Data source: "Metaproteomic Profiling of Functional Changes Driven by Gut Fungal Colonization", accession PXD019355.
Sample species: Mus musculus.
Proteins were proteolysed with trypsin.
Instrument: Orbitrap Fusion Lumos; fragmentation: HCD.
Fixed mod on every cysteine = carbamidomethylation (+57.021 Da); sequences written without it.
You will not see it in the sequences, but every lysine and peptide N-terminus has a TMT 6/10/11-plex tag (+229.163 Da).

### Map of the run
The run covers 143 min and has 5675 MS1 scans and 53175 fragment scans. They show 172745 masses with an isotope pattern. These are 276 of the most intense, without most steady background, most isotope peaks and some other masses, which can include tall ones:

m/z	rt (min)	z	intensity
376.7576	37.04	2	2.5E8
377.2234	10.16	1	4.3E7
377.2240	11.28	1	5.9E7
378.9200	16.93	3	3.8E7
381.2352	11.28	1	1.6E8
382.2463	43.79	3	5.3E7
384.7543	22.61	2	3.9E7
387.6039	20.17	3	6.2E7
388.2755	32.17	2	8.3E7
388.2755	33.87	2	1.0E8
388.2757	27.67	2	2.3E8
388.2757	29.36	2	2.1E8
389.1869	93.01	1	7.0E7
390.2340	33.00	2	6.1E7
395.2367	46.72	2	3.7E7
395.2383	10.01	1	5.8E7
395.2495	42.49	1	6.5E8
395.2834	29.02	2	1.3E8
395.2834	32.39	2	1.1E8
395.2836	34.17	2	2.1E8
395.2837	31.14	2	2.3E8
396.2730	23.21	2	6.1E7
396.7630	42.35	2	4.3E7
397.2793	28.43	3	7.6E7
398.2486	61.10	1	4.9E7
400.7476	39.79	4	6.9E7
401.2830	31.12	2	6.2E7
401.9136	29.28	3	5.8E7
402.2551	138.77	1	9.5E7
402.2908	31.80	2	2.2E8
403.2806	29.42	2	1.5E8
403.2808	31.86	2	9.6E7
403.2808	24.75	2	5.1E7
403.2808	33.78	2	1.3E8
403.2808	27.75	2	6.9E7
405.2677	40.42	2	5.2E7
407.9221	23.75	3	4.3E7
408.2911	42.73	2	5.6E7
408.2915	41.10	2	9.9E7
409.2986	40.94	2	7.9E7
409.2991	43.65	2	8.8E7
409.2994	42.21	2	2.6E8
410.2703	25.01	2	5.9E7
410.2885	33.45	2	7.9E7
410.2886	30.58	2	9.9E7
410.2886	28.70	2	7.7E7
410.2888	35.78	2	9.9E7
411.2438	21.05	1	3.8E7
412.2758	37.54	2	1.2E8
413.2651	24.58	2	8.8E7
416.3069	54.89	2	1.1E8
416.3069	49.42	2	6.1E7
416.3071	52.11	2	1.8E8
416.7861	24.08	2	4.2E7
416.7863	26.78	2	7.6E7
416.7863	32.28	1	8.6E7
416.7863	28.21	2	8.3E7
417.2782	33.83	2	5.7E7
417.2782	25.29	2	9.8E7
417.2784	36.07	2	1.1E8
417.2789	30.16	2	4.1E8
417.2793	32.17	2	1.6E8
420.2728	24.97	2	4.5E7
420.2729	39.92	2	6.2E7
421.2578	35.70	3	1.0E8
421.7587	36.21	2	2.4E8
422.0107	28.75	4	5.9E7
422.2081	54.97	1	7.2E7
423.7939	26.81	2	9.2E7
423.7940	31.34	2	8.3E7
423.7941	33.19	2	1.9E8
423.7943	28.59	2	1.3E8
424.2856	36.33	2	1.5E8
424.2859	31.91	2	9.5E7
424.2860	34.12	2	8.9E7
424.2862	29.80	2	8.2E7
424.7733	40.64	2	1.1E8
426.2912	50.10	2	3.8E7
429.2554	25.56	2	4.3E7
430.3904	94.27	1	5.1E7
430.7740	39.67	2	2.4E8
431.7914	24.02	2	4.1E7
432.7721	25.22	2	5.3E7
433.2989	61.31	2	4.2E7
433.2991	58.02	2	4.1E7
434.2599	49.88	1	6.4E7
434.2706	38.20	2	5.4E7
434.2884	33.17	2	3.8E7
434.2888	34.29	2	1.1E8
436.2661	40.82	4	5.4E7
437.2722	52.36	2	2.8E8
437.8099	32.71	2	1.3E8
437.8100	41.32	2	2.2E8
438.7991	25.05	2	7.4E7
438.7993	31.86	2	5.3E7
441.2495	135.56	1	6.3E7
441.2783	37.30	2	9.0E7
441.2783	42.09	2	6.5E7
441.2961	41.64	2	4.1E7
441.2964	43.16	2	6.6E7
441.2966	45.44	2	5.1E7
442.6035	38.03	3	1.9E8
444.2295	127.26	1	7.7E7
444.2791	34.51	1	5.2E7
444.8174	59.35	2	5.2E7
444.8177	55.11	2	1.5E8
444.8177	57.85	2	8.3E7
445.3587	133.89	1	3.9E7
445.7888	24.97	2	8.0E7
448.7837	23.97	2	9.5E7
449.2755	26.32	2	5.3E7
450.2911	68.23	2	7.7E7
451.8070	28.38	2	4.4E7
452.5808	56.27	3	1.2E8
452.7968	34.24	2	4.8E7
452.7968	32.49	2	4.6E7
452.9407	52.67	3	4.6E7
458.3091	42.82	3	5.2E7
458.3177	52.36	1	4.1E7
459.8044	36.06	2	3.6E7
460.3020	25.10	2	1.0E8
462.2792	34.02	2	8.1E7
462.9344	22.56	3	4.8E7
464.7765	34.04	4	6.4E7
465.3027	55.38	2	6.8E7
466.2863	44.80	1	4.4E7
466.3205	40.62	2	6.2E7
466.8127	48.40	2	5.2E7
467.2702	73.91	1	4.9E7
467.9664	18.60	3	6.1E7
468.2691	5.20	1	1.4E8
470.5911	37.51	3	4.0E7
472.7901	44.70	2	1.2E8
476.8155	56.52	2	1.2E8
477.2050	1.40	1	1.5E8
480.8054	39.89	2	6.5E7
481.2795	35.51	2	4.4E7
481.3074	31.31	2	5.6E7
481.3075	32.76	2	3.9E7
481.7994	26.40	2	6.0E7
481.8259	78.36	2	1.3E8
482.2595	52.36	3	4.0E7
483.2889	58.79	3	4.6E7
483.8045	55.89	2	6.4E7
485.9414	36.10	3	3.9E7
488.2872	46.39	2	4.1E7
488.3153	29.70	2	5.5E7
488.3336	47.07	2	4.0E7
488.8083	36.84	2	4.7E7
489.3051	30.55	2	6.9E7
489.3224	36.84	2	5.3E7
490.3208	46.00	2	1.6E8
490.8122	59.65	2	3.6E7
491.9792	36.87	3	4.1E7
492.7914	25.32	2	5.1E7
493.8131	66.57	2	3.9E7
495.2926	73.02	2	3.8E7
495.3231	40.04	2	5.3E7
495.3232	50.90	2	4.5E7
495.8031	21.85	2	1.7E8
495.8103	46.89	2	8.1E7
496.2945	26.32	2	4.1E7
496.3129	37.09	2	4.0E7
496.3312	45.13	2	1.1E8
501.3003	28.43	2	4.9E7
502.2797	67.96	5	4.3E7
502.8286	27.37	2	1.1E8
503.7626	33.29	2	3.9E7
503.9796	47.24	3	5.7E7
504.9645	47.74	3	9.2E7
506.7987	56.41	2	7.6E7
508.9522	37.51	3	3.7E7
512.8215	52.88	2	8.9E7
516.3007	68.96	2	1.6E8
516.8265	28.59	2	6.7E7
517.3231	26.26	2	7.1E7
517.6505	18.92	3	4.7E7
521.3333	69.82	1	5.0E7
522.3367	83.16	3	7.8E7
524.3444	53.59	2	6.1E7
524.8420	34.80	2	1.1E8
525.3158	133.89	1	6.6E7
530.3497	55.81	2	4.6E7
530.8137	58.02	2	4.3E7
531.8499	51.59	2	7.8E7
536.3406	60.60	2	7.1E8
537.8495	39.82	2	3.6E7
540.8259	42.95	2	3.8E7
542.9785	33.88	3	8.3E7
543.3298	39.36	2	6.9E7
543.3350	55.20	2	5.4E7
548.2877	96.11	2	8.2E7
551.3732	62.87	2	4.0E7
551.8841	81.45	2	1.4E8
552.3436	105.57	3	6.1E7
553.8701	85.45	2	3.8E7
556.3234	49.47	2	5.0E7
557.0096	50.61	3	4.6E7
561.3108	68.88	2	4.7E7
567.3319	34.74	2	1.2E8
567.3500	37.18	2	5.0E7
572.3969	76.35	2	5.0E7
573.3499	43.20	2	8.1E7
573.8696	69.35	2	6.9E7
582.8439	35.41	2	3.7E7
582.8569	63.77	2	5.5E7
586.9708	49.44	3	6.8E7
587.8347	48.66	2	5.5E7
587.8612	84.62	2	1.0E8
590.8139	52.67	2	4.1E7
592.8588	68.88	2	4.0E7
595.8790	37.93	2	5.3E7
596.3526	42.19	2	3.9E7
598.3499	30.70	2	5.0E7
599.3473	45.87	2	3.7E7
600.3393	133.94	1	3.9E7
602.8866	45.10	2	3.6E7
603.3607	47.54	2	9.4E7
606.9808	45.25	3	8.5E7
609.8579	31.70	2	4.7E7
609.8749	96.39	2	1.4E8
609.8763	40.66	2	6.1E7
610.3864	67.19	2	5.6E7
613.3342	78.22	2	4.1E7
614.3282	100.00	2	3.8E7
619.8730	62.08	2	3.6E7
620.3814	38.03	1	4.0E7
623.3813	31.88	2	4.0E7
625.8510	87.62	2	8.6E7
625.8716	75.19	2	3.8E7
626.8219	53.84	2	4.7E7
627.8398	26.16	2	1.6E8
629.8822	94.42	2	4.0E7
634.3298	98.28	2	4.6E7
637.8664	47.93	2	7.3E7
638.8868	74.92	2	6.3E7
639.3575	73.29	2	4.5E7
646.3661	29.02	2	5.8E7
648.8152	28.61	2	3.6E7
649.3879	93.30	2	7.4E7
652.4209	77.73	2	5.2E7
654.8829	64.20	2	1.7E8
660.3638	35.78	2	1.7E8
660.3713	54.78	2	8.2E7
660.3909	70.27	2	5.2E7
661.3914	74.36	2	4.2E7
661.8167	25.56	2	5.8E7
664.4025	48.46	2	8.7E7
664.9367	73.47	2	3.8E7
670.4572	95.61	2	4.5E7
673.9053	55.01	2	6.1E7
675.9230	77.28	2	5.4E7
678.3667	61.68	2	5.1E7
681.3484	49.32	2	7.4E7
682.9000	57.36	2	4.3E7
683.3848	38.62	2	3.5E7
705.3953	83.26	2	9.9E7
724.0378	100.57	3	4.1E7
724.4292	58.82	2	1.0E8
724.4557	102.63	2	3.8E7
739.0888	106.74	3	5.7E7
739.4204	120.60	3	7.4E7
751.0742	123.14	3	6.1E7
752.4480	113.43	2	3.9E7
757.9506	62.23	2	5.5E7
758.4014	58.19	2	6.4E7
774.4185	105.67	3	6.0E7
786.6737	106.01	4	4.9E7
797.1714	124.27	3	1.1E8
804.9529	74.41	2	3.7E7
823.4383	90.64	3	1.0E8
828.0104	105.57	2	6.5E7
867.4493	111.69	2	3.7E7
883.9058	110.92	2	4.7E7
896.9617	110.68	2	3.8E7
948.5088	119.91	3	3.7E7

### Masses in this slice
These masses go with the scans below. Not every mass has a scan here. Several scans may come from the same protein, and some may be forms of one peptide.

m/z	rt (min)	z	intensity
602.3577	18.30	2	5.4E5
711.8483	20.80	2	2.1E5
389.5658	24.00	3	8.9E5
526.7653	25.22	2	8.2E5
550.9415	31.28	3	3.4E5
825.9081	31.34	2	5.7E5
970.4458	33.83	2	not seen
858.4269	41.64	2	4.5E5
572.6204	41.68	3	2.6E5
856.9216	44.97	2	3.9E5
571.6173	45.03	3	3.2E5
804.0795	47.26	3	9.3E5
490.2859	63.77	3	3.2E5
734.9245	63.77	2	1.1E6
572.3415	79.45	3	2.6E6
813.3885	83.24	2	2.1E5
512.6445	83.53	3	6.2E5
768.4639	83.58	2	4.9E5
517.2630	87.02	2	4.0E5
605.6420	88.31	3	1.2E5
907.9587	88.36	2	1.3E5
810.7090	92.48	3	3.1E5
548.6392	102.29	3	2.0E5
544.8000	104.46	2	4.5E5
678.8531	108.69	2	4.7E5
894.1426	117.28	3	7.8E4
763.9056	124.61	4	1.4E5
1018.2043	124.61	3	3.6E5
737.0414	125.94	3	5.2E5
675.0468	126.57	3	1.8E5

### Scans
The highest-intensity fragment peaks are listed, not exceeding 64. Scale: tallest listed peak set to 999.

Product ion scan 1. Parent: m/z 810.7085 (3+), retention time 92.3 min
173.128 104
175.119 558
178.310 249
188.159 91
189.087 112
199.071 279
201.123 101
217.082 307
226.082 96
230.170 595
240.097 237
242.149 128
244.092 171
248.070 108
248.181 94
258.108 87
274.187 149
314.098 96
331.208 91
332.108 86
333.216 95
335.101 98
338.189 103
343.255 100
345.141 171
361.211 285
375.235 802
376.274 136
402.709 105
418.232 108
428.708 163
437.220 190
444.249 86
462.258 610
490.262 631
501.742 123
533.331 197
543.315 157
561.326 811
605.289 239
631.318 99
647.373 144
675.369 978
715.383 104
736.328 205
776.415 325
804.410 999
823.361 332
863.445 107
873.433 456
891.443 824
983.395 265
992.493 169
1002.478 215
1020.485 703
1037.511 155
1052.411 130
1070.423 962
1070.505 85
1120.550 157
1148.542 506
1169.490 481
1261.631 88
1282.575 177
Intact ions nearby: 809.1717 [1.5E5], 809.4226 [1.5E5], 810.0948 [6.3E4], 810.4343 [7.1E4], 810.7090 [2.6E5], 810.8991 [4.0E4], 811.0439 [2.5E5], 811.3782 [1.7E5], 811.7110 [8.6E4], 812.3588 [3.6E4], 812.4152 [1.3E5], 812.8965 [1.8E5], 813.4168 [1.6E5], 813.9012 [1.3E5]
What each peak is: {"y1+ +R": 175.119, "y2+ +V": 274.187, "y3+ +T": 375.235, "y4+ +D": 490.262, "y5+ +D": 605.289, "y6+ +M": 736.328, "y7+ +S": 823.361, "y8+ +C": 983.395, "y9+ +S": 1070.423, "y10+ +V": 1169.490, "y11+ +L": 1282.575, "b1+ +M": 361.211, "b2+ +T": 462.258, "b3+ +V": 561.326, "b4+ +N": 675.369, "b5+ +E": 804.410, "b6+ +S": 891.443, "b7+ +E": 1020.485, "b8+ +Q": 1148.542, "b9+ +L": 1261.631, "y9-H2O+": 1052.411, "b2-H2O+": 444.249, "b3-H2O+": 543.315, "b6-H2O+": 873.433, "b7-H2O+": 1002.478, "a1+": 333.216, "a3+": 533.331, "a4+": 647.373, "a5+": 776.415, "a6+": 863.445, "a7+": 992.493, "a8+": 1120.550, "int(TV-CO)": 173.128, "int(ES-CO)": 189.087, "int(ES-H2O)": 199.071, "int(TV)": 201.123, "int(ES)": 217.082, "int(NE-H2O)": 226.082, "int(EQ-H2O)": 240.097, "int(QL)": 242.149, "int(NE)": 244.092, "int(SC)": 248.070, "int(EQ)": 258.108, "int(DDT-H2O)": 314.098, "int(DDT)": 332.108, "int(SCS)": 335.101, "int(SEQ)": 345.141, "whole tag": 230.170}
First choice: MTVNESEQLVSCSMDDTVR
Conf.: 99%
Close rivals: -
From: WD repeat-containing protein 1 (Wdr1, O88342)

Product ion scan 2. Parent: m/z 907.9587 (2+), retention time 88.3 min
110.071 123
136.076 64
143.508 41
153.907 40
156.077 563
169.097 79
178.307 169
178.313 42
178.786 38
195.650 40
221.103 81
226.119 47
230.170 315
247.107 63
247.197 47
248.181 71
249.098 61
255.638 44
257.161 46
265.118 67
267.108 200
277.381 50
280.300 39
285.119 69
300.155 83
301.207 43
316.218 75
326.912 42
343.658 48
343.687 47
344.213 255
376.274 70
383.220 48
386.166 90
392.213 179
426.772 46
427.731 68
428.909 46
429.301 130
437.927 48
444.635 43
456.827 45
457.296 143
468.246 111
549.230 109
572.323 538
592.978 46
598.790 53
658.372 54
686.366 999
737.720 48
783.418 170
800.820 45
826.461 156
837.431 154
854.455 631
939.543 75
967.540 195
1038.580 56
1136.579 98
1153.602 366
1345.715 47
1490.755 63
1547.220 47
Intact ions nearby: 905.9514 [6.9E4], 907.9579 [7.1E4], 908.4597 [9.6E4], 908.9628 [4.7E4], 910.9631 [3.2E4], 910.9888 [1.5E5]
What each peak is: {"y1+ +H": 156.077, "y2+ +E": 285.119, "y3+ +T": 386.166, "y4+ +Y": 549.230, "b1+ +N": 344.213, "b2+ +I": 457.296, "b3+ +D": 572.323, "b4+ +N": 686.366, "b5+ +P": 783.418, "b6+ +A": 854.455, "b7+ +I": 967.540, "b8+ +A": 1038.580, "b9+ +D": 1153.602, "y2-H2O+": 267.108, "b6-NH3+": 837.431, "b9-NH3+": 1136.579, "a1+": 316.218, "a2+": 429.301, "a4+": 658.372, "a6+": 826.461, "a7+": 939.543, "int(PA)": 169.097, "int(YT-H2O)": 247.107, "int(YT)": 265.118, "int(IAD)": 300.155, "int(PAIAD)": 468.246, "imm. H": 110.071, "imm. Y": 136.076, "whole tag": 230.170}
First choice: NIDNPAIADIYTEH
Conf.: 99%
Close rivals: -
From: WD repeat-containing protein 1 (Wdr1, O88342)

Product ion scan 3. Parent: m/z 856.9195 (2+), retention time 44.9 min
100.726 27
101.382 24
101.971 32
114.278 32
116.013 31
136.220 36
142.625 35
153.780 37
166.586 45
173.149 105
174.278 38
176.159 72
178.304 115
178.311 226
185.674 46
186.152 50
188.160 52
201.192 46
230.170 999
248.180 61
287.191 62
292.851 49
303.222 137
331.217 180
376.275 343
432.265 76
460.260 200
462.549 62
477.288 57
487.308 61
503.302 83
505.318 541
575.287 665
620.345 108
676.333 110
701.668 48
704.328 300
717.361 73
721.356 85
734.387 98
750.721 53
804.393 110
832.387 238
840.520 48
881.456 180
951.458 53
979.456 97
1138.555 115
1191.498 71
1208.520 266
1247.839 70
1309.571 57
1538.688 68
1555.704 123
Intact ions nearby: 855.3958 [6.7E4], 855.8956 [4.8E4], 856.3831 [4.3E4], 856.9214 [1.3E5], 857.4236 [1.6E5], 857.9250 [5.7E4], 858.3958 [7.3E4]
What each peak is: {"y1+ +K": 376.275, "y2+ +E": 505.318, "y3+ +D": 620.345, "y4+ +N": 734.387, "y5+ +F": 881.456, "y7+ +EQ": 1138.555, "b1+ +T": 331.217, "b2+ +E": 460.260, "b3+ +D": 575.287, "b4+ +E": 704.328, "b5+ +Q": 832.387, "b6+ +F": 979.456, "b8+ +ND": 1208.520, "y2-H2O+": 487.308, "y4-NH3+": 717.361, "b8-NH3+": 1191.498, "a1+": 303.222, "a2+": 432.265, "a4+": 676.333, "a5+": 804.393, "a6+": 951.458, "whole tag": 230.170}
First choice: TEDEQFNDEK
Conf.: 99%
Close rivals: -
From: Calcium-binding protein 39 (Cab39, Q06138)

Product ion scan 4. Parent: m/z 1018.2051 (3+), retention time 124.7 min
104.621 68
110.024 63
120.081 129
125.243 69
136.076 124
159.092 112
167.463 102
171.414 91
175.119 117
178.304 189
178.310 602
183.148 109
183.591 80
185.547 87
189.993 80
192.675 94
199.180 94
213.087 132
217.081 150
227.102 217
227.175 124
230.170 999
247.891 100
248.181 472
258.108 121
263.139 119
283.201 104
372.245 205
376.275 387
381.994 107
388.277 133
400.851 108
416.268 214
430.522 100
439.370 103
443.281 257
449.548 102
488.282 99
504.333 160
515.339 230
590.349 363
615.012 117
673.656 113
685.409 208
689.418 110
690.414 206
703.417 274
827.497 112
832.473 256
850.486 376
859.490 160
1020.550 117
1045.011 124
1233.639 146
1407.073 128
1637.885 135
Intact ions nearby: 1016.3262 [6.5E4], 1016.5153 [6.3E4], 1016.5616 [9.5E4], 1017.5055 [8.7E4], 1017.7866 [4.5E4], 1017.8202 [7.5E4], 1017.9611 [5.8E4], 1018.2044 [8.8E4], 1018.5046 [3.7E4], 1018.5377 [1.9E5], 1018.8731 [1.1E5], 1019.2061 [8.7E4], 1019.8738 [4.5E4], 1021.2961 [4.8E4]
What each peak is: {"y1+ +K": 376.275, "y2+ +Q": 504.333, "y3+ +W": 690.414, "y6+ +GCL": 1020.550, "b2+ +SV": 416.268, "b3+ +V": 515.339, "b5+ +ST": 703.417, "b6+ +F": 850.486, "b5-H2O+": 685.409, "b6-H2O+": 832.473, "a2+": 388.277, "imm. F": 120.081, "imm. W": 159.092, "whole tag": 230.170}
First choice: SVVSTFPMGSNVLDQQLGCLWQK
Conf.: 90%
Close rivals: -
From: WD repeat-containing protein 1 (Wdr1, O88342)

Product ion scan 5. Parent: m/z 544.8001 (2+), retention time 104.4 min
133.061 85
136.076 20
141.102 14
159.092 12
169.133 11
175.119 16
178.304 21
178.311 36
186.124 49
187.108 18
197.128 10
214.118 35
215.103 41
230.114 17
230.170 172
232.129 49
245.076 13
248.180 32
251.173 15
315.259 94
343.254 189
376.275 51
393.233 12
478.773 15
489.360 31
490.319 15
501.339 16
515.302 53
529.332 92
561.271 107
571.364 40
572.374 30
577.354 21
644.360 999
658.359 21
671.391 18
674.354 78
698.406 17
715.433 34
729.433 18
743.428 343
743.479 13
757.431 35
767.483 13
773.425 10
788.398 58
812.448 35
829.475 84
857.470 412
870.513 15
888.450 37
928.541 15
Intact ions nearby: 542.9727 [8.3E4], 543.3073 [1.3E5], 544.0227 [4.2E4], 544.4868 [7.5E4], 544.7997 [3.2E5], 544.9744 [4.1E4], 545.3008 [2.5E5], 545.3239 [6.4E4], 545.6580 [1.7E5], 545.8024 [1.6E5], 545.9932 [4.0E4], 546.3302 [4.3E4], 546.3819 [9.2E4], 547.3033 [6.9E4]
What each peak is: {"y1+ +N": 133.061, "y2+ +V": 232.129, "b1+ +I": 343.254, "b2+ +W": 529.332, "b3+ +D": 644.360, "b4+ +V": 743.428, "b5+ +N": 857.470, "y2-H2O+": 214.118, "y2-NH3+": 215.103, "a1+": 315.259, "a2+": 501.339, "a4+": 715.433, "a5+": 829.475, "imm. W": 159.092, "whole tag": 230.170}
First choice: IWDVNVN
Conf.: 99%
Close rivals: -
From: WD repeat-containing protein 1 (Wdr1, O88342)

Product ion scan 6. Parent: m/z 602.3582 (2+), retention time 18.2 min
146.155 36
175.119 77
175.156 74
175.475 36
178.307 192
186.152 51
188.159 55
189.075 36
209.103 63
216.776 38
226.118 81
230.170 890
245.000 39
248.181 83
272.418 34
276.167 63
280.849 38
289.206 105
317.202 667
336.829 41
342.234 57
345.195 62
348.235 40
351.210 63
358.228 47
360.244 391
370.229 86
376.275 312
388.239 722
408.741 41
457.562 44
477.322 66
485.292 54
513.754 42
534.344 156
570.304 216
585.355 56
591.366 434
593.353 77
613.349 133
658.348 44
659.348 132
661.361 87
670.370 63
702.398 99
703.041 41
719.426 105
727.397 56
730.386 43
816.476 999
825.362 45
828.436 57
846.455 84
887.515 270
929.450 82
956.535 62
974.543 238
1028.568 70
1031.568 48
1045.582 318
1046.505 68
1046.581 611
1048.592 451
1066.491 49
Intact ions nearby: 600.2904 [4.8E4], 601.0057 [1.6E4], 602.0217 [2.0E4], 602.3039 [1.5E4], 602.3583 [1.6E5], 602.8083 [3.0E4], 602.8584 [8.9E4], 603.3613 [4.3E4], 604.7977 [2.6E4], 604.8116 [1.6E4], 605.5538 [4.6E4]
What each peak is: {"y1+ +K": 376.275, "y2+ +T": 477.322, "y3+ +G": 534.344, "y4+ +G": 591.366, "y5+ +Q": 719.426, "y6+ +P": 816.476, "y6++": 408.741, "y7+ +A": 887.515, "b1+ +S": 317.202, "b2+ +A": 388.239, "b3+ +P": 485.292, "b4+ +Q": 613.349, "b5+ +G": 670.370, "b6+ +G": 727.397, "b7+ +T": 828.436, "y5-NH3+": 702.398, "y5-H2O++": 351.210, "b2-H2O+": 370.229, "a1+": 289.206, "a2+": 360.244, "a4+": 585.355, "parent-H2O++": 593.353, "int(PQ)": 226.118, "whole tag": 230.170}
First choice: SAPQGGTK
Conf.: 99%
Close rivals: -
From: Solute carrier family 22 member 18 (Slc67a1, Q78KK3)

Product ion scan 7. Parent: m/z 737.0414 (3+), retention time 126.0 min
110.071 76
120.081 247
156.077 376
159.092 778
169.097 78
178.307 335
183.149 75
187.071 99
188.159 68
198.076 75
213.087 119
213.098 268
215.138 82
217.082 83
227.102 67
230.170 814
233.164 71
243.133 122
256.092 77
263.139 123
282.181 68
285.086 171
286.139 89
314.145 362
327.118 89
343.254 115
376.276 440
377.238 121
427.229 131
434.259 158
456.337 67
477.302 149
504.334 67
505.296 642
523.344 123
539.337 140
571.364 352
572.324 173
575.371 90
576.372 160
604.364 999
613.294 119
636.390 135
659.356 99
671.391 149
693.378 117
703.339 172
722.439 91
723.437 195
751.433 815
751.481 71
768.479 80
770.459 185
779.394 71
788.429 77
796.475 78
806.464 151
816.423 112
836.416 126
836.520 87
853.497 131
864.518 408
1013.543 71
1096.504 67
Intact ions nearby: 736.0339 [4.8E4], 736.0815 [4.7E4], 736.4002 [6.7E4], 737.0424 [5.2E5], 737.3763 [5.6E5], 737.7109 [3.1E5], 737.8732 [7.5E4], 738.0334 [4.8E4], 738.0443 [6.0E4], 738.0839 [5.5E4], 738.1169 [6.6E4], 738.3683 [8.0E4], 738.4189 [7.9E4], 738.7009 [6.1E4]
What each peak is: {"y1+ +H": 156.077, "y2+ +G": 213.098, "y3+ +T": 314.145, "y4+ +I": 427.229, "y6+ +GE": 613.294, "b1+ +F": 377.238, "b2+ +G": 434.259, "b3+ +A": 505.296, "b4+ +V": 604.364, "b5+ +F": 751.433, "b6+ +L": 864.518, "a3+": 477.302, "a4+": 576.372, "a5+": 723.437, "a6+": 836.520, "int(GE)": 187.071, "int(IT)": 215.138, "int(DT)": 217.082, "int(EI)": 243.133, "int(VGE)": 286.139, "imm. H": 110.071, "imm. F": 120.081, "imm. W": 159.092, "whole tag": 230.170}
First choice: FGAVFLWDTGSSVGEITGH
Conf.: 99%
Close rivals: -
From: WD repeat-containing protein 1 (Wdr1, O88342)

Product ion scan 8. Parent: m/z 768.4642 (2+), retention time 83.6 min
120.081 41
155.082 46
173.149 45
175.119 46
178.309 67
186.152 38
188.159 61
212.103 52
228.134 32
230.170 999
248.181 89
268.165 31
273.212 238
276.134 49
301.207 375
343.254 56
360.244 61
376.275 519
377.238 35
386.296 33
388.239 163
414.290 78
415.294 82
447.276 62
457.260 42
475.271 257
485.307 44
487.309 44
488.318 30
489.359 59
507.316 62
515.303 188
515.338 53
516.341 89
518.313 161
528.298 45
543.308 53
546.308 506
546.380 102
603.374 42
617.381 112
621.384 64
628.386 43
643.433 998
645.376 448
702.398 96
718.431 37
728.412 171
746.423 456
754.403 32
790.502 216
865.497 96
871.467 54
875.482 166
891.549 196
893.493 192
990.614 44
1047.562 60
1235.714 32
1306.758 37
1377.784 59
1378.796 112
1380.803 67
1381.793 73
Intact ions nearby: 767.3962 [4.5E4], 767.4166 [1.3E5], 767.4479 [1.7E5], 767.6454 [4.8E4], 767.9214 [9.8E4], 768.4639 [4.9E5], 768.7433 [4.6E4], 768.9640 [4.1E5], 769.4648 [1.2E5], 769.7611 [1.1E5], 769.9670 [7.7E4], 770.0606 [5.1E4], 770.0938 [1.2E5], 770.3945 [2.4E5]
What each peak is: {"y1+ +K": 376.275, "y2+ +I": 489.359, "y3+ +G": 546.380, "y4+ +P": 643.433, "y5+ +F": 790.502, "y6+ +T": 891.549, "y7+ +V": 990.614, "y10+ +SSA": 1235.714, "b1+ +A": 301.207, "b2+ +S": 388.239, "b3+ +S": 475.271, "b4+ +A": 546.308, "b5+ +V": 645.376, "b6+ +T": 746.423, "b7+ +F": 893.493, "b9+ +PG": 1047.562, "b3-H2O+": 457.260, "b4-H2O+": 528.298, "b6-H2O+": 728.412, "b7-H2O+": 875.482, "a1+": 273.212, "a2+": 360.244, "a3+": 447.276, "a4+": 518.313, "a5+": 617.381, "a6+": 718.431, "a7+": 865.497, "int(PG)": 155.082, "int(PGI)": 268.165, "imm. F": 120.081, "whole tag": 230.170}
First choice: ASSAVTFPGIK
Conf.: 99%
Close rivals: -
From: Large neutral amino acids transporter small subunit 4 (Slc43a2, Q8CGA3)

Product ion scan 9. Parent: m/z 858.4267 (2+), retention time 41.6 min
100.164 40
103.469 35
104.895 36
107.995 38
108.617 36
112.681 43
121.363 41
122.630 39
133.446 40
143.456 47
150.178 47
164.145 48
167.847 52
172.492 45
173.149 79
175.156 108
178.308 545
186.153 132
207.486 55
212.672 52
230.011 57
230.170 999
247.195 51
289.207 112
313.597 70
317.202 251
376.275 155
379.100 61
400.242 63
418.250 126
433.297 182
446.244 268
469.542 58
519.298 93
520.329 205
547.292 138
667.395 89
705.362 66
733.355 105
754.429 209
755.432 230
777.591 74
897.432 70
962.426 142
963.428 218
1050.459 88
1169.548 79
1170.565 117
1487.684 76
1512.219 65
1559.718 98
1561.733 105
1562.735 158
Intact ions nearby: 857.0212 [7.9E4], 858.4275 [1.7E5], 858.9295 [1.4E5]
What each peak is: {"y1+ +K": 376.275, "y2+ +G": 433.297, "y3+ +S": 520.329, "y4+ +F": 667.395, "y5+ +S": 754.429, "b1+ +S": 317.202, "b2+ +E": 446.244, "b3+ +T": 547.292, "b5+ +GE": 733.355, "b7+ +ND": 962.426, "a1+": 289.207, "a2+": 418.250, "a3+": 519.298, "a5+": 705.362, "whole tag": 230.170}
First choice: SETGENDSFSGK
Conf.: 99%
Close rivals: -
From: WD repeat-containing protein 1 (Wdr1, O88342)

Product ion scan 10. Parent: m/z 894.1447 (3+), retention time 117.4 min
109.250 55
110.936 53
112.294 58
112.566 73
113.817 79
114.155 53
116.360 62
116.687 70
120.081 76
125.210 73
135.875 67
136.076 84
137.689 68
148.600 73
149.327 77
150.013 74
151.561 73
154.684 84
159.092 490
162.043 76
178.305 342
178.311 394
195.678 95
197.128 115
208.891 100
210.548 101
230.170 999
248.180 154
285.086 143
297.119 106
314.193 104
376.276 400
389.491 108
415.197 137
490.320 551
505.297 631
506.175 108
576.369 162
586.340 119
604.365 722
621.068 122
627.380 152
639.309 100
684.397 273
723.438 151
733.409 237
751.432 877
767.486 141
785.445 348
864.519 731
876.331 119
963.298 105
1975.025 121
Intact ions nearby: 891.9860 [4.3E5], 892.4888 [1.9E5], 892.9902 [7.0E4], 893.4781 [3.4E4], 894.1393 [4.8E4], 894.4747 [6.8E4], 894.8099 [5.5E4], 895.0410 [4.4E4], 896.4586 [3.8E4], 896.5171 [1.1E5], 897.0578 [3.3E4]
Relative to scan 7, this peptide measures about 471.31 Da heavier. Recurring here: scan 7's b3+, b4+, b5+ and b6+. Moved by the same mass: that scan's y1+ to 627.380 (y3+ here), y2+ to 684.397 (y4+ here), y3+ to 785.445 (y5+ here).
What each peak is: {"y1+ +K": 376.276, "y2+ +N": 490.320, "y3+ +H": 627.380, "y3++": 314.193, "y4+ +G": 684.397, "y5+ +T": 785.445, "b3+ +FGA": 505.297, "b4+ +V": 604.365, "b5+ +F": 751.432, "b6+ +L": 864.519, "a4+": 576.369, "a5+": 723.438, "int(LWD)": 415.197, "imm. F": 120.081, "imm. W": 159.092, "whole tag": 230.170}
First choice: FGAVFLWDTGSSVGEITGHNK
Conf.: 90%
Close rivals: -
From: WD repeat-containing protein 1 (Wdr1, O88342)

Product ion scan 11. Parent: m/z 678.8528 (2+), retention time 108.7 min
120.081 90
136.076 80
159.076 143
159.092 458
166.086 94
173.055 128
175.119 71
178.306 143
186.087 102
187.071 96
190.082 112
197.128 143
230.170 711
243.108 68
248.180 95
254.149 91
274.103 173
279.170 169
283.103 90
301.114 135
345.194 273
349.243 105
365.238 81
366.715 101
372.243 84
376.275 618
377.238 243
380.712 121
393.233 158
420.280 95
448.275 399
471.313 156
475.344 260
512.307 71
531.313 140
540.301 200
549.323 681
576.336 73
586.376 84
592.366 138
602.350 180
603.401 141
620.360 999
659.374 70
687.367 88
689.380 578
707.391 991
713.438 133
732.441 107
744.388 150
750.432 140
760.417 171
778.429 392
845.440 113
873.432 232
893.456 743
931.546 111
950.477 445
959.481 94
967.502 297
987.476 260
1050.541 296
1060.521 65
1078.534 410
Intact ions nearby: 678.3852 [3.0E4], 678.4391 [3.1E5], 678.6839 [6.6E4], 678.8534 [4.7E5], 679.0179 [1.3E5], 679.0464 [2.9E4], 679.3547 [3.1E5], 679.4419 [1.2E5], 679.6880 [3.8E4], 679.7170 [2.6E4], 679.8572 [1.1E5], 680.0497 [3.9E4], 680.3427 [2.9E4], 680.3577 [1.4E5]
What each peak is: {"y1+ +F": 166.086, "y2+ +I": 279.170, "b1+ +F": 377.238, "b2+ +A": 448.275, "b3+ +T": 549.323, "b4+ +A": 620.360, "b5+ +S": 707.391, "b6+ +A": 778.429, "b7+ +D": 893.456, "b8+ +G": 950.477, "b9+ +Q": 1078.534, "b3-H2O+": 531.313, "b4-H2O+": 602.350, "b5-H2O+": 689.380, "b6-H2O+": 760.417, "b9-H2O+": 1060.521, "a1+": 349.243, "a2+": 420.280, "a4+": 592.366, "a6+": 750.432, "a9+": 1050.541, "int(AS)": 159.076, "int(DG)": 173.055, "int(GQ)": 186.087, "int(AD)": 187.071, "int(SAD)": 274.103, "int(DGQ)": 301.114, "imm. F": 120.081, "whole tag": 230.170}
First choice: FATASADGQIF
Conf.: 99%
Close rivals: -
From: WD repeat-containing protein 1 (Wdr1, O88342)

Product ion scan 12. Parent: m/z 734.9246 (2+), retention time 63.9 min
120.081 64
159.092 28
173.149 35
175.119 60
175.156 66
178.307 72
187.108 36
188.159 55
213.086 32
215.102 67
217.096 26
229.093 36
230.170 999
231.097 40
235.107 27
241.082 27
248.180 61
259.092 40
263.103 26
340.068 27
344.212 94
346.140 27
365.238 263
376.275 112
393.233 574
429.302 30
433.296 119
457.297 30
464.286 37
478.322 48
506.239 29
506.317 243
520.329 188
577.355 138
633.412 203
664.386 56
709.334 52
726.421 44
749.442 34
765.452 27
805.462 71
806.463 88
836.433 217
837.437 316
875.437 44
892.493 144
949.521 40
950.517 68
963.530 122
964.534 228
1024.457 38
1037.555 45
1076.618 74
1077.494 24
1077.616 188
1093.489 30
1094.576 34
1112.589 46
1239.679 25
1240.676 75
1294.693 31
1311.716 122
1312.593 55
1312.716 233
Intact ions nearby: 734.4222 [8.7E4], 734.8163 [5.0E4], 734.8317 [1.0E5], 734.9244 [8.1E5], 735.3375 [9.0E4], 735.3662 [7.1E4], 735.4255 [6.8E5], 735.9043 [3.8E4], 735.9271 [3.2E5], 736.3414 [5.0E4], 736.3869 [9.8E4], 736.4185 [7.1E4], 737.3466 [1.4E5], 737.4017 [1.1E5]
What each peak is: {"y1+ +K": 376.275, "y2+ +G": 433.296, "y3+ +S": 520.329, "y4+ +I": 633.412, "y6+ +GD": 805.462, "y7+ +S": 892.493, "y8+ +A": 963.530, "y9+ +I": 1076.618, "b1+ +Y": 393.233, "b2+ +I": 506.317, "b3+ +A": 577.355, "b4+ +S": 664.386, "b6+ +GD": 836.433, "b7+ +I": 949.521, "a1+": 365.238, "a2+": 478.322, "whole tag": 230.170}
First choice: YIASGDISGK
Conf.: 99%
Close rivals: -
From: WD repeat-containing protein 1 (Wdr1, O88342)

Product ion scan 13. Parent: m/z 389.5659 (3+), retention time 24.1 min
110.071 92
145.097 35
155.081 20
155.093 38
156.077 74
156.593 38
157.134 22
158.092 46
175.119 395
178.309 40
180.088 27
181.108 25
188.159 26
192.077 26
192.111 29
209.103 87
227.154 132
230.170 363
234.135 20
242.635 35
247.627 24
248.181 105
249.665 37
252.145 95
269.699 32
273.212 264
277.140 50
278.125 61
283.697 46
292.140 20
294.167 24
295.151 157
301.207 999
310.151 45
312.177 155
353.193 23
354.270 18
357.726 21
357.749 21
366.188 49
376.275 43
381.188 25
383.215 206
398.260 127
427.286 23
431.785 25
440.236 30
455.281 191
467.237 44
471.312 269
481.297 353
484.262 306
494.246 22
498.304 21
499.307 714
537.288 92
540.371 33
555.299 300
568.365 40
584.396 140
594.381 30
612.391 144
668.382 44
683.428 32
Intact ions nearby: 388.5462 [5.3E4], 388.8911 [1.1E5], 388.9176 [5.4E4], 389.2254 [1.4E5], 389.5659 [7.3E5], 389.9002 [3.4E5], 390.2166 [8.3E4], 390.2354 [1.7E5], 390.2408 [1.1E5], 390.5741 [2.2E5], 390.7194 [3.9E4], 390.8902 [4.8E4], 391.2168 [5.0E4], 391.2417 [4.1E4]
What each peak is: {"y1+ +R": 175.119, "y2+ +H": 312.177, "y2++": 156.593, "y3+ +A": 383.215, "y3++": 192.111, "y4+ +T": 484.262, "y4++": 242.635, "y5+ +A": 555.299, "y6+ +L": 668.382, "b1+ +A": 301.207, "b2+ +P": 398.260, "b3+ +T": 499.307, "b4+ +L": 612.391, "b5+ +A": 683.428, "y1-NH3+": 158.092, "y2-H2O+": 294.167, "y2-NH3+": 295.151, "y3-NH3+": 366.188, "y4-NH3+": 467.237, "y5-H2O+": 537.288, "b3-H2O+": 481.297, "b4-H2O+": 594.381, "a1+": 273.212, "a3+": 471.312, "a4+": 584.396, "int(AH-CO)": 181.108, "int(AH)": 209.103, "int(TAH-H2O)": 292.140, "int(TAH)": 310.151, "int(ATAH)": 381.188, "imm. H": 110.071, "whole tag": 230.170}
First choice: APTLATAHR
Conf.: 99%
Close rivals: -
From: Large neutral amino acids transporter small subunit 4 (Slc43a2, Q8CGA3)

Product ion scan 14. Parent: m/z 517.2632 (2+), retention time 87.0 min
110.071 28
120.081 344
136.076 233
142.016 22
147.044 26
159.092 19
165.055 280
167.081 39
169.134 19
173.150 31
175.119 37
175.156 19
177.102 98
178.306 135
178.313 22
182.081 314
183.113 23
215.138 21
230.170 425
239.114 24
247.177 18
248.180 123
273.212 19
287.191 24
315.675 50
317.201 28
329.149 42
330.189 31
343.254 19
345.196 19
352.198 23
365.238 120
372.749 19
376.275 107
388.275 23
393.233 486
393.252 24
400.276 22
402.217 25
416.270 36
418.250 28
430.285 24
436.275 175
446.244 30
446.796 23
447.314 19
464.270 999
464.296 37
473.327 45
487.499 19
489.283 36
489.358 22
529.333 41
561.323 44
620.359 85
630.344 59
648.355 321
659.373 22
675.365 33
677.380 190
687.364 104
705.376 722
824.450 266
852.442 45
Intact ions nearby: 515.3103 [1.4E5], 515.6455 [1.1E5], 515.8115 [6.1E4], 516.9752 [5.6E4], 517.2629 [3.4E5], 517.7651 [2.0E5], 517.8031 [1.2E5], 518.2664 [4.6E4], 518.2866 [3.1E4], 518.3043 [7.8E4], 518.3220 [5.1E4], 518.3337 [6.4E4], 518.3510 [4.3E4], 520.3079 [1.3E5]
What each peak is: {"y1+ +Y": 182.081, "y2+ +F": 329.149, "b1+ +Y": 393.233, "b2+ +A": 464.270, "b3+ +P": 561.323, "b4+ +S": 648.355, "b5+ +G": 705.376, "b6+ +F": 852.442, "b4-H2O+": 630.344, "b5-H2O+": 687.364, "a1+": 365.238, "a2+": 436.275, "a4+": 620.359, "a5+": 677.380, "a6+": 824.450, "imm. F": 120.081, "imm. Y": 136.076, "whole tag": 230.170}
First choice: YAPSGFY
Conf.: 98%
Close rivals: -
From: WD repeat-containing protein 1 (Wdr1, O88342)

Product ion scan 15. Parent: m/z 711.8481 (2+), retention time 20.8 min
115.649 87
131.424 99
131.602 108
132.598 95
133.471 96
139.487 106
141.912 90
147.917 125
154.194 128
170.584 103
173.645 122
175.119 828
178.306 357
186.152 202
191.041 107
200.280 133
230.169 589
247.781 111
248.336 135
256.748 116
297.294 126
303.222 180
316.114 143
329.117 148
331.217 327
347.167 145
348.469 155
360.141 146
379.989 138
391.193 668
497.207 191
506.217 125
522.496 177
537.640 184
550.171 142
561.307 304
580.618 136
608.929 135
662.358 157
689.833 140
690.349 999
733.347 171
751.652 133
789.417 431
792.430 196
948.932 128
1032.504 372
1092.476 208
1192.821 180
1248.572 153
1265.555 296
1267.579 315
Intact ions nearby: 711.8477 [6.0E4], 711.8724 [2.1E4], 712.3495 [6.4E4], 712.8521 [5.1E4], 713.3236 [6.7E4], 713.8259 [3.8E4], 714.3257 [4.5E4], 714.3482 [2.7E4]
What each peak is: {"y1+ +R": 175.119, "y3+ +TD": 391.193, "y4+ +D": 506.217, "y6+ +VQ": 733.347, "y9+ +TEE": 1092.476, "b1+ +T": 331.217, "b3+ +TE": 561.307, "b4+ +E": 690.349, "b5+ +V": 789.417, "b7+ +QD": 1032.504, "b9+ +TD": 1248.572, "a1+": 303.222, "a4+": 662.358, "int(TEE)": 360.141, "whole tag": 230.169}
First choice: TTEEVQDTDR
Conf.: 99%
Close rivals: -
From: Protein OS-9 (Os9, Q8K2C7)

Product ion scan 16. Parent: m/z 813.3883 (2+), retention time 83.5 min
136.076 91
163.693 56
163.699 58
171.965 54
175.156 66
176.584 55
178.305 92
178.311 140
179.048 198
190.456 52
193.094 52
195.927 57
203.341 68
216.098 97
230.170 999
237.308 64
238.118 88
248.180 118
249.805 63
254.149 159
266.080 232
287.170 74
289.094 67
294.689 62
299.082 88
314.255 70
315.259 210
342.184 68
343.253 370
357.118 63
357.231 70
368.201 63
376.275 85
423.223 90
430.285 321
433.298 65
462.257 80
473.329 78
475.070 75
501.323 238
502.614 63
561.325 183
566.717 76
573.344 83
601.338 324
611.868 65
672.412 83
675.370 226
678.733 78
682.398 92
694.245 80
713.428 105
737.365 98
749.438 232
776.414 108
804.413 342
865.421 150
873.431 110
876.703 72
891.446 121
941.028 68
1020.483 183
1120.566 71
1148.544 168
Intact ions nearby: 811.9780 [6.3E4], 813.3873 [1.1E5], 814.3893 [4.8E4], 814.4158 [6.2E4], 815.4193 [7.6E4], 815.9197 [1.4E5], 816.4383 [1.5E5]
Compared with scan 1, the neutral mass is about 804.34 Da lighter. The peaks in common include scan 1's b2+, b3+, b4+, b5+, b6+, b7+ and b8+. Shifted by that mass: that scan's y8+ to 179.048 (y1+ here), y9+ to 266.080 (y2+ here).
What each peak is: {"y1+ +C": 179.048, "y2+ +S": 266.080, "b2+ +MT": 462.257, "b3+ +V": 561.325, "b4+ +N": 675.370, "b5+ +E": 804.413, "b6+ +S": 891.446, "b7+ +E": 1020.483, "b8+ +Q": 1148.544, "b6-H2O+": 873.431, "a5+": 776.414, "whole tag": 230.170}
First choice: MTVNESEQLVSC
Conf.: 99%
Close rivals: -
From: WD repeat-containing protein 1 (Wdr1, O88342)

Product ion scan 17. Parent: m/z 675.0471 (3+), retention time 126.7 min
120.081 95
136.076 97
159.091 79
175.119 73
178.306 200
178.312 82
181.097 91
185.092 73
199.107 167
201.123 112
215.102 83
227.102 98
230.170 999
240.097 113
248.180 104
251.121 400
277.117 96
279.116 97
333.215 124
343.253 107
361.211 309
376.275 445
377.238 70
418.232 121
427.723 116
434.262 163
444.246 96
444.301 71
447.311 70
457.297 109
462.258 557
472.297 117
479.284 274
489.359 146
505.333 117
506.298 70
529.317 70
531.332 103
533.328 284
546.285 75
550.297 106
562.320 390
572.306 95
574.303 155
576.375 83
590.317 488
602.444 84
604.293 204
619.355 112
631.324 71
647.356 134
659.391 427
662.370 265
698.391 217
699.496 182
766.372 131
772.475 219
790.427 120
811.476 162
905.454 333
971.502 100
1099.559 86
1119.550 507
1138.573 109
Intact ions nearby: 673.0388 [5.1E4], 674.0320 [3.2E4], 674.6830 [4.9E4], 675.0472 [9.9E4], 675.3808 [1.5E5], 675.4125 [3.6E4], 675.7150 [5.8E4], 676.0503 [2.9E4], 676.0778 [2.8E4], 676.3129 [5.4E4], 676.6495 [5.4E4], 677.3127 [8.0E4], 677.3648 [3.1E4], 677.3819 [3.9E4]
What each peak is: none
First choice: unknown

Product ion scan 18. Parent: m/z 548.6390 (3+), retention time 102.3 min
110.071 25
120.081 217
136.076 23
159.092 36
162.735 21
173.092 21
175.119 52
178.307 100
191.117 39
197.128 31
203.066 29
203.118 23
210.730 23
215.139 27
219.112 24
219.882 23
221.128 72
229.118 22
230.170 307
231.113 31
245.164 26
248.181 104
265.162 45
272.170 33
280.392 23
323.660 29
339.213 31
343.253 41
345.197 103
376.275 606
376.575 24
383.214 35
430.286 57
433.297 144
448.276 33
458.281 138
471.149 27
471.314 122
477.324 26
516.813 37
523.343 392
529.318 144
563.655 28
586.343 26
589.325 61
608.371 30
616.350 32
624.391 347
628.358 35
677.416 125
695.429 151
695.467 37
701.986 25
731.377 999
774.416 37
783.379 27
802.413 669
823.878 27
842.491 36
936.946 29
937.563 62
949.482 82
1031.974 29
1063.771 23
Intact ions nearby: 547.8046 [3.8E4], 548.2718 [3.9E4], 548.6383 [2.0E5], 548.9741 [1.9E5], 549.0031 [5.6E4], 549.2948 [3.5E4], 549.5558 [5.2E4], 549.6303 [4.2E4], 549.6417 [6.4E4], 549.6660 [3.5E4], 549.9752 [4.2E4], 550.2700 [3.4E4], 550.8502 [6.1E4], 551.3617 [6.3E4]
What each peak is: {"y1+ +K": 376.275, "y2+ +F": 523.343, "y3+ +T": 624.391, "y4+ +A": 695.429, "y5+ +F": 842.491, "b1+ +D": 345.197, "b2+ +I": 458.281, "b3+ +A": 529.318, "b4+ +S": 616.350, "b5+ +D": 731.377, "b6+ +A": 802.413, "b7+ +F": 949.482, "y4-H2O+": 677.416, "y4-H2O++": 339.213, "a2+": 430.286, "a6+": 774.416, "int(AT)": 173.092, "int(AF-CO)": 191.117, "int(SD)": 203.066, "int(AF)": 219.112, "imm. F": 120.081, "whole tag": 230.170}
First choice: DIASDAFATFK
Conf.: 99%
Close rivals: -
From: Calcium-binding protein 39 (Cab39, Q06138) (or a close relative)

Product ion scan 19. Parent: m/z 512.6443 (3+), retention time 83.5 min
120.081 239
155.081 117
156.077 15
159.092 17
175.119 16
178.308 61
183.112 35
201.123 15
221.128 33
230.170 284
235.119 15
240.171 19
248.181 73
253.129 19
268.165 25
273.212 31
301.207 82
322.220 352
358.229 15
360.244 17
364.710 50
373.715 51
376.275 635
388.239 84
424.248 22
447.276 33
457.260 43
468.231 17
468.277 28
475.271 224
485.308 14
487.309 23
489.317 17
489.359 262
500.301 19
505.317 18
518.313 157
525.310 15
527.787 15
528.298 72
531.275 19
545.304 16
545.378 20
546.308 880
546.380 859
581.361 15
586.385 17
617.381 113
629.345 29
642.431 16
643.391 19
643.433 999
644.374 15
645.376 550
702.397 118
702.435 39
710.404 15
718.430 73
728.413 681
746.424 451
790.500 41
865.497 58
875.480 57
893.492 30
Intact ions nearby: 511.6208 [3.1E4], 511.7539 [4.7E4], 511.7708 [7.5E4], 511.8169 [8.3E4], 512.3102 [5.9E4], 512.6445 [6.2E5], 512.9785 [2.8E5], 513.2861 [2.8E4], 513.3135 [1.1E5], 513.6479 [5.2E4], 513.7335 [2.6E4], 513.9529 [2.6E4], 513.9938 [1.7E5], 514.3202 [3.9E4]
The same neutral mass as scan 8, in a different charge state and at about the same time. Recurring here: scan 8's b5+, b6+, b7+, y1+, y2+, y3+, y4+ and y5+.
What each peak is: {"y1+ +K": 376.275, "y2+ +I": 489.359, "y3+ +G": 546.380, "y4+ +P": 643.433, "y4++": 322.220, "y5+ +F": 790.500, "b1+ +A": 301.207, "b2+ +S": 388.239, "b3+ +S": 475.271, "b4+ +A": 546.308, "b5+ +V": 645.376, "b6+ +T": 746.424, "b7+ +F": 893.492, "b3-H2O+": 457.260, "b4-H2O+": 528.298, "b6-H2O+": 728.413, "b7-H2O+": 875.480, "a1+": 273.212, "a2+": 360.244, "a3+": 447.276, "a4+": 518.313, "a5+": 617.381, "a6+": 718.430, "a7+": 865.497, "int(PG)": 155.081, "int(VT-H2O)": 183.112, "int(VT)": 201.123, "int(PGI)": 268.165, "imm. F": 120.081, "whole tag": 230.170}
First choice: ASSAVTFPGIK
Conf.: 99%
Close rivals: -
From: Large neutral amino acids transporter small subunit 4 (Slc43a2, Q8CGA3)

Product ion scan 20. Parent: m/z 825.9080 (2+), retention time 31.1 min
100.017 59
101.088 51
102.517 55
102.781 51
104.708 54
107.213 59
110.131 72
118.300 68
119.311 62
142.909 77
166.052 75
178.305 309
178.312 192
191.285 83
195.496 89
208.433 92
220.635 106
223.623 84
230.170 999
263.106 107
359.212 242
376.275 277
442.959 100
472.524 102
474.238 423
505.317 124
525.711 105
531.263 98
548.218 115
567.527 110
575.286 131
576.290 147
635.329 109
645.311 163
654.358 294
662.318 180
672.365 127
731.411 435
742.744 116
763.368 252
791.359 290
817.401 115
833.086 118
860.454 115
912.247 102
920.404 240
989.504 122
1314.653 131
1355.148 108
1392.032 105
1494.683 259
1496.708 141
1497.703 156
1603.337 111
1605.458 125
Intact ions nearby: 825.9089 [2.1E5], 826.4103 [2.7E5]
What each peak is: {"y1+ +K": 376.275, "y2+ +E": 505.317, "y4+ +PE": 731.411, "y5+ +E": 860.454, "y6+ +E": 989.504, "b1+ +E": 359.212, "b2+ +D": 474.238, "b3+ +T": 575.286, "b4+ +S": 662.318, "b5+ +E": 791.359, "b6+ +E": 920.404, "a5+": 763.368, "parent-NH3++": 817.401, "whole tag": 230.170}
First choice: EDTSEEPEEK
Conf.: 99%
Close rivals: -
From: Large neutral amino acids transporter small subunit 4 (Slc43a2, Q8CGA3)

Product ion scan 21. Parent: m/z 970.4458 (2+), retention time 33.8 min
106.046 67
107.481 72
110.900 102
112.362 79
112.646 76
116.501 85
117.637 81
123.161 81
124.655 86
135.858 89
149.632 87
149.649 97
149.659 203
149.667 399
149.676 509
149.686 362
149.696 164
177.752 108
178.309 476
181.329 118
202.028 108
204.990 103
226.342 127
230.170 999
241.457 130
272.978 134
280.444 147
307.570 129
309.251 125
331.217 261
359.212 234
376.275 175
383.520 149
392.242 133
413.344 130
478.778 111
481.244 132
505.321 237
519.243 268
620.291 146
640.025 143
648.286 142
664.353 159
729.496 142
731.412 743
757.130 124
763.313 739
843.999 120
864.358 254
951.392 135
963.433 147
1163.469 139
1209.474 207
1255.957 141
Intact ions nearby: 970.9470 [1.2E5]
Against scan 20, this peptide measures about 289.08 Da heavier. The peaks in common include scan 20's b1+, y1+, y2+ and y4+. Moved by the same mass: that scan's b2+ to 763.313 (b4+ here), b3+ to 864.358 (b5+ here), b4+ to 951.392 (b6+ here), b6+ to 1209.474 (b8+ here).
What each peak is: {"y1+ +K": 376.275, "y2+ +E": 505.321, "y4+ +PE": 731.412, "b1+ +E": 359.212, "b2+ +C": 519.243, "b3+ +E": 648.286, "b4+ +D": 763.313, "b5+ +T": 864.358, "b6+ +S": 951.392, "b8+ +EE": 1209.474, "a1+": 331.217, "a3+": 620.291, "whole tag": 230.170}
First choice: ECEDTSEEPEEK
Conf.: 99%
Close rivals: -
From: Large neutral amino acids transporter small subunit 4 (Slc43a2, Q8CGA3)

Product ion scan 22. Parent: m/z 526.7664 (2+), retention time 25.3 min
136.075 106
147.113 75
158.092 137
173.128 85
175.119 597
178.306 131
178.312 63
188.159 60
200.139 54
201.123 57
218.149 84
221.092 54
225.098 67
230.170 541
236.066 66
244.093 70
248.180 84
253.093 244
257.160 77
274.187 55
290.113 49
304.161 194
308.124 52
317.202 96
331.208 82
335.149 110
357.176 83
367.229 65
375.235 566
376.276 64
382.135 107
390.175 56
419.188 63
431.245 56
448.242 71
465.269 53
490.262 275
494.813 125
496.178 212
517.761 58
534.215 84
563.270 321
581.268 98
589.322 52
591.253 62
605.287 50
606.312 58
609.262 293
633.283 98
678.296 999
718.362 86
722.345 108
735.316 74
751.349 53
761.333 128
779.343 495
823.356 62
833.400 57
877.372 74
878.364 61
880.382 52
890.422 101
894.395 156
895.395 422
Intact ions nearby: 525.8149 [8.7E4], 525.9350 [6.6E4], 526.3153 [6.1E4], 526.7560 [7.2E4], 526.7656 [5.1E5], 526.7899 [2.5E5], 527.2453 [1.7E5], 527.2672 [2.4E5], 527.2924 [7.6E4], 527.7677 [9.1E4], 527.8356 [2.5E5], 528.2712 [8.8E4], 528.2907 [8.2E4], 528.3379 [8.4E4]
Compared with scan 1, this peptide measures about 1377.59 Da lighter. Shared peaks include scan 1's y1+, y2+, y3+, y4+ and y5+.
What each peak is: {"y1+ +R": 175.119, "y2+ +V": 274.187, "y3+ +T": 375.235, "y4+ +D": 490.262, "y5+ +D": 605.287, "b1+ +S": 317.202, "b2+ +M": 448.242, "b3+ +D": 563.270, "b4+ +D": 678.296, "b5+ +T": 779.343, "y1-NH3+": 158.092, "y2-NH3+": 257.160, "b5-H2O+": 761.333, "a5+": 751.349, "parent-H2O++": 517.761, "int(TV-CO)": 173.128, "int(TV)": 201.123, "whole tag": 230.170}
First choice: SMDDTVR
Conf.: 99%
Close rivals: -
From: WD repeat-containing protein 1 (Wdr1, O88342)

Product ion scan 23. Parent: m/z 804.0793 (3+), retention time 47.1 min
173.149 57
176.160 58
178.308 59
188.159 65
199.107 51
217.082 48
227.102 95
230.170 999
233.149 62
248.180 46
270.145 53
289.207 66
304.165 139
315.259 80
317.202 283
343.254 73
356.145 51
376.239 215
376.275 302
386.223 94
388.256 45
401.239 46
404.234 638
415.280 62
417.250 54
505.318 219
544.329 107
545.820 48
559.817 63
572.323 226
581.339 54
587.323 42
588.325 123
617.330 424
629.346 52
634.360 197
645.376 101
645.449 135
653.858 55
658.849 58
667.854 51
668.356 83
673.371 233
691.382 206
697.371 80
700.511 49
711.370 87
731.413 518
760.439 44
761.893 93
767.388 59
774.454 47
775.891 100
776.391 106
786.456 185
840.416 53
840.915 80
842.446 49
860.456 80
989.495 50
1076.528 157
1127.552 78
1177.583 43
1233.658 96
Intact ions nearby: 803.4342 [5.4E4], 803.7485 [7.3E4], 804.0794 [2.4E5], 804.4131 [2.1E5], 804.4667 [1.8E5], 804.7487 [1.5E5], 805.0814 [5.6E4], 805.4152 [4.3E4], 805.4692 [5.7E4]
Against scan 21, this peptide measures about 470.34 Da heavier. Shared peaks include scan 21's y1+, y2+ and y4+. Moved by the same mass: scan 21's b4+ to 1233.658 (b6+ here).
What each peak is: {"y1+ +K": 376.275, "y2+ +E": 505.318, "y3+ +E": 634.360, "y4+ +P": 731.413, "y5+ +E": 860.456, "y6+ +E": 989.495, "y7+ +S": 1076.528, "y8+ +T": 1177.583, "b1+ +L": 343.254, "b2+ +K": 700.511, "b3++ +E": 415.280, "b5++ +CE": 559.817, "b6+ +D": 1233.658, "b6++": 617.330, "b7++ +T": 667.854, "b8++ +S": 711.370, "b9++ +E": 775.891, "b10++ +E": 840.416, "y5-H2O+": 842.446, "b7-H2O++": 658.849, "a1+": 315.259, "int(EEP)": 356.145, "whole tag": 230.170, "b9++ iso1": 776.391, "b10++ iso1": 840.915}
First choice: LKECEDTSEEPEEK
Conf.: 99%
Close rivals: -
From: Large neutral amino acids transporter small subunit 4 (Slc43a2, Q8CGA3)

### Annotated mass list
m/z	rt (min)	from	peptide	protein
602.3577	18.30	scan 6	SAPQGGTK	Slc67a1
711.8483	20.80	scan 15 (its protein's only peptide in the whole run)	TTEEVQDTDR	Os9 (rests on one peptide)
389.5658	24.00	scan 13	APTLATAHR	Slc43a2
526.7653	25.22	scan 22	SMDDTVR	Wdr1
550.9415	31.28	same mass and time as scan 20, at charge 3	EDTSEEPEEK	Slc43a2
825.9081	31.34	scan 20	EDTSEEPEEK	Slc43a2
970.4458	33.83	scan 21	ECEDTSEEPEEK	Slc43a2
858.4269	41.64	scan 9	SETGENDSFSGK	Wdr1
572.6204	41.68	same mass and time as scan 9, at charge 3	SETGENDSFSGK	Wdr1
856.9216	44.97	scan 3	TEDEQFNDEK	Cab39
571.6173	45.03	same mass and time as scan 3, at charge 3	TEDEQFNDEK	Cab39
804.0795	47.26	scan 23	LKECEDTSEEPEEK	Slc43a2
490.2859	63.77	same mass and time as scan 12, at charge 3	YIASGDISGK	Wdr1
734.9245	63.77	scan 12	YIASGDISGK	Wdr1
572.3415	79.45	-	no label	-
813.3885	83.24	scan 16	MTVNESEQLVSC	Wdr1
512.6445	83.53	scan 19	ASSAVTFPGIK	Slc43a2
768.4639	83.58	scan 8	ASSAVTFPGIK	Slc43a2
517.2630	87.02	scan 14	YAPSGFY	Wdr1
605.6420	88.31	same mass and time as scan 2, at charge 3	NIDNPAIADIYTEH	Wdr1
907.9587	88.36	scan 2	NIDNPAIADIYTEH	Wdr1
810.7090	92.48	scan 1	MTVNESEQLVSCSMDDTVR	Wdr1
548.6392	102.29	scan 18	DIASDAFATFK	Cab39 (or a close relative)
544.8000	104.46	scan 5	IWDVNVN	Wdr1
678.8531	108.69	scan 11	FATASADGQIF	Wdr1
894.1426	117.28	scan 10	FGAVFLWDTGSSVGEITGHNK	Wdr1
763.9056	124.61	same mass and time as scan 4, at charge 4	SVVSTFPMGSNVLDQQLGCLWQK	Wdr1
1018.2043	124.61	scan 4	SVVSTFPMGSNVLDQQLGCLWQK	Wdr1
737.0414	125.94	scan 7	FGAVFLWDTGSSVGEITGH	Wdr1
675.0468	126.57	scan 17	no label	-

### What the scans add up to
- Scans 1, 2, 4, 5, 7, 9, 10, 11, 12, 14, 16 and 22: 12 peptides of WD repeat-containing protein 1 (Wdr1, O88342). These scans cover residues 44-57, 66-81, 127-147, 204-214, 260-289, 351-362 and 371-389 of its 606 residues.
- Scans 3 and 18: 2 peptides of Calcium-binding protein 39 (Cab39, Q06138). These scans cover residues 179-189 and 314-323 of its 341 residues. 1 of the peptides could also come from a close relative.
- Scans 8, 13, 19, 20, 21 and 23: 5 peptides of Large neutral amino acids transporter small subunit 4 (Slc43a2, Q8CGA3). These scans cover residues 2-10, 188-198 and 389-402 of its 568 residues.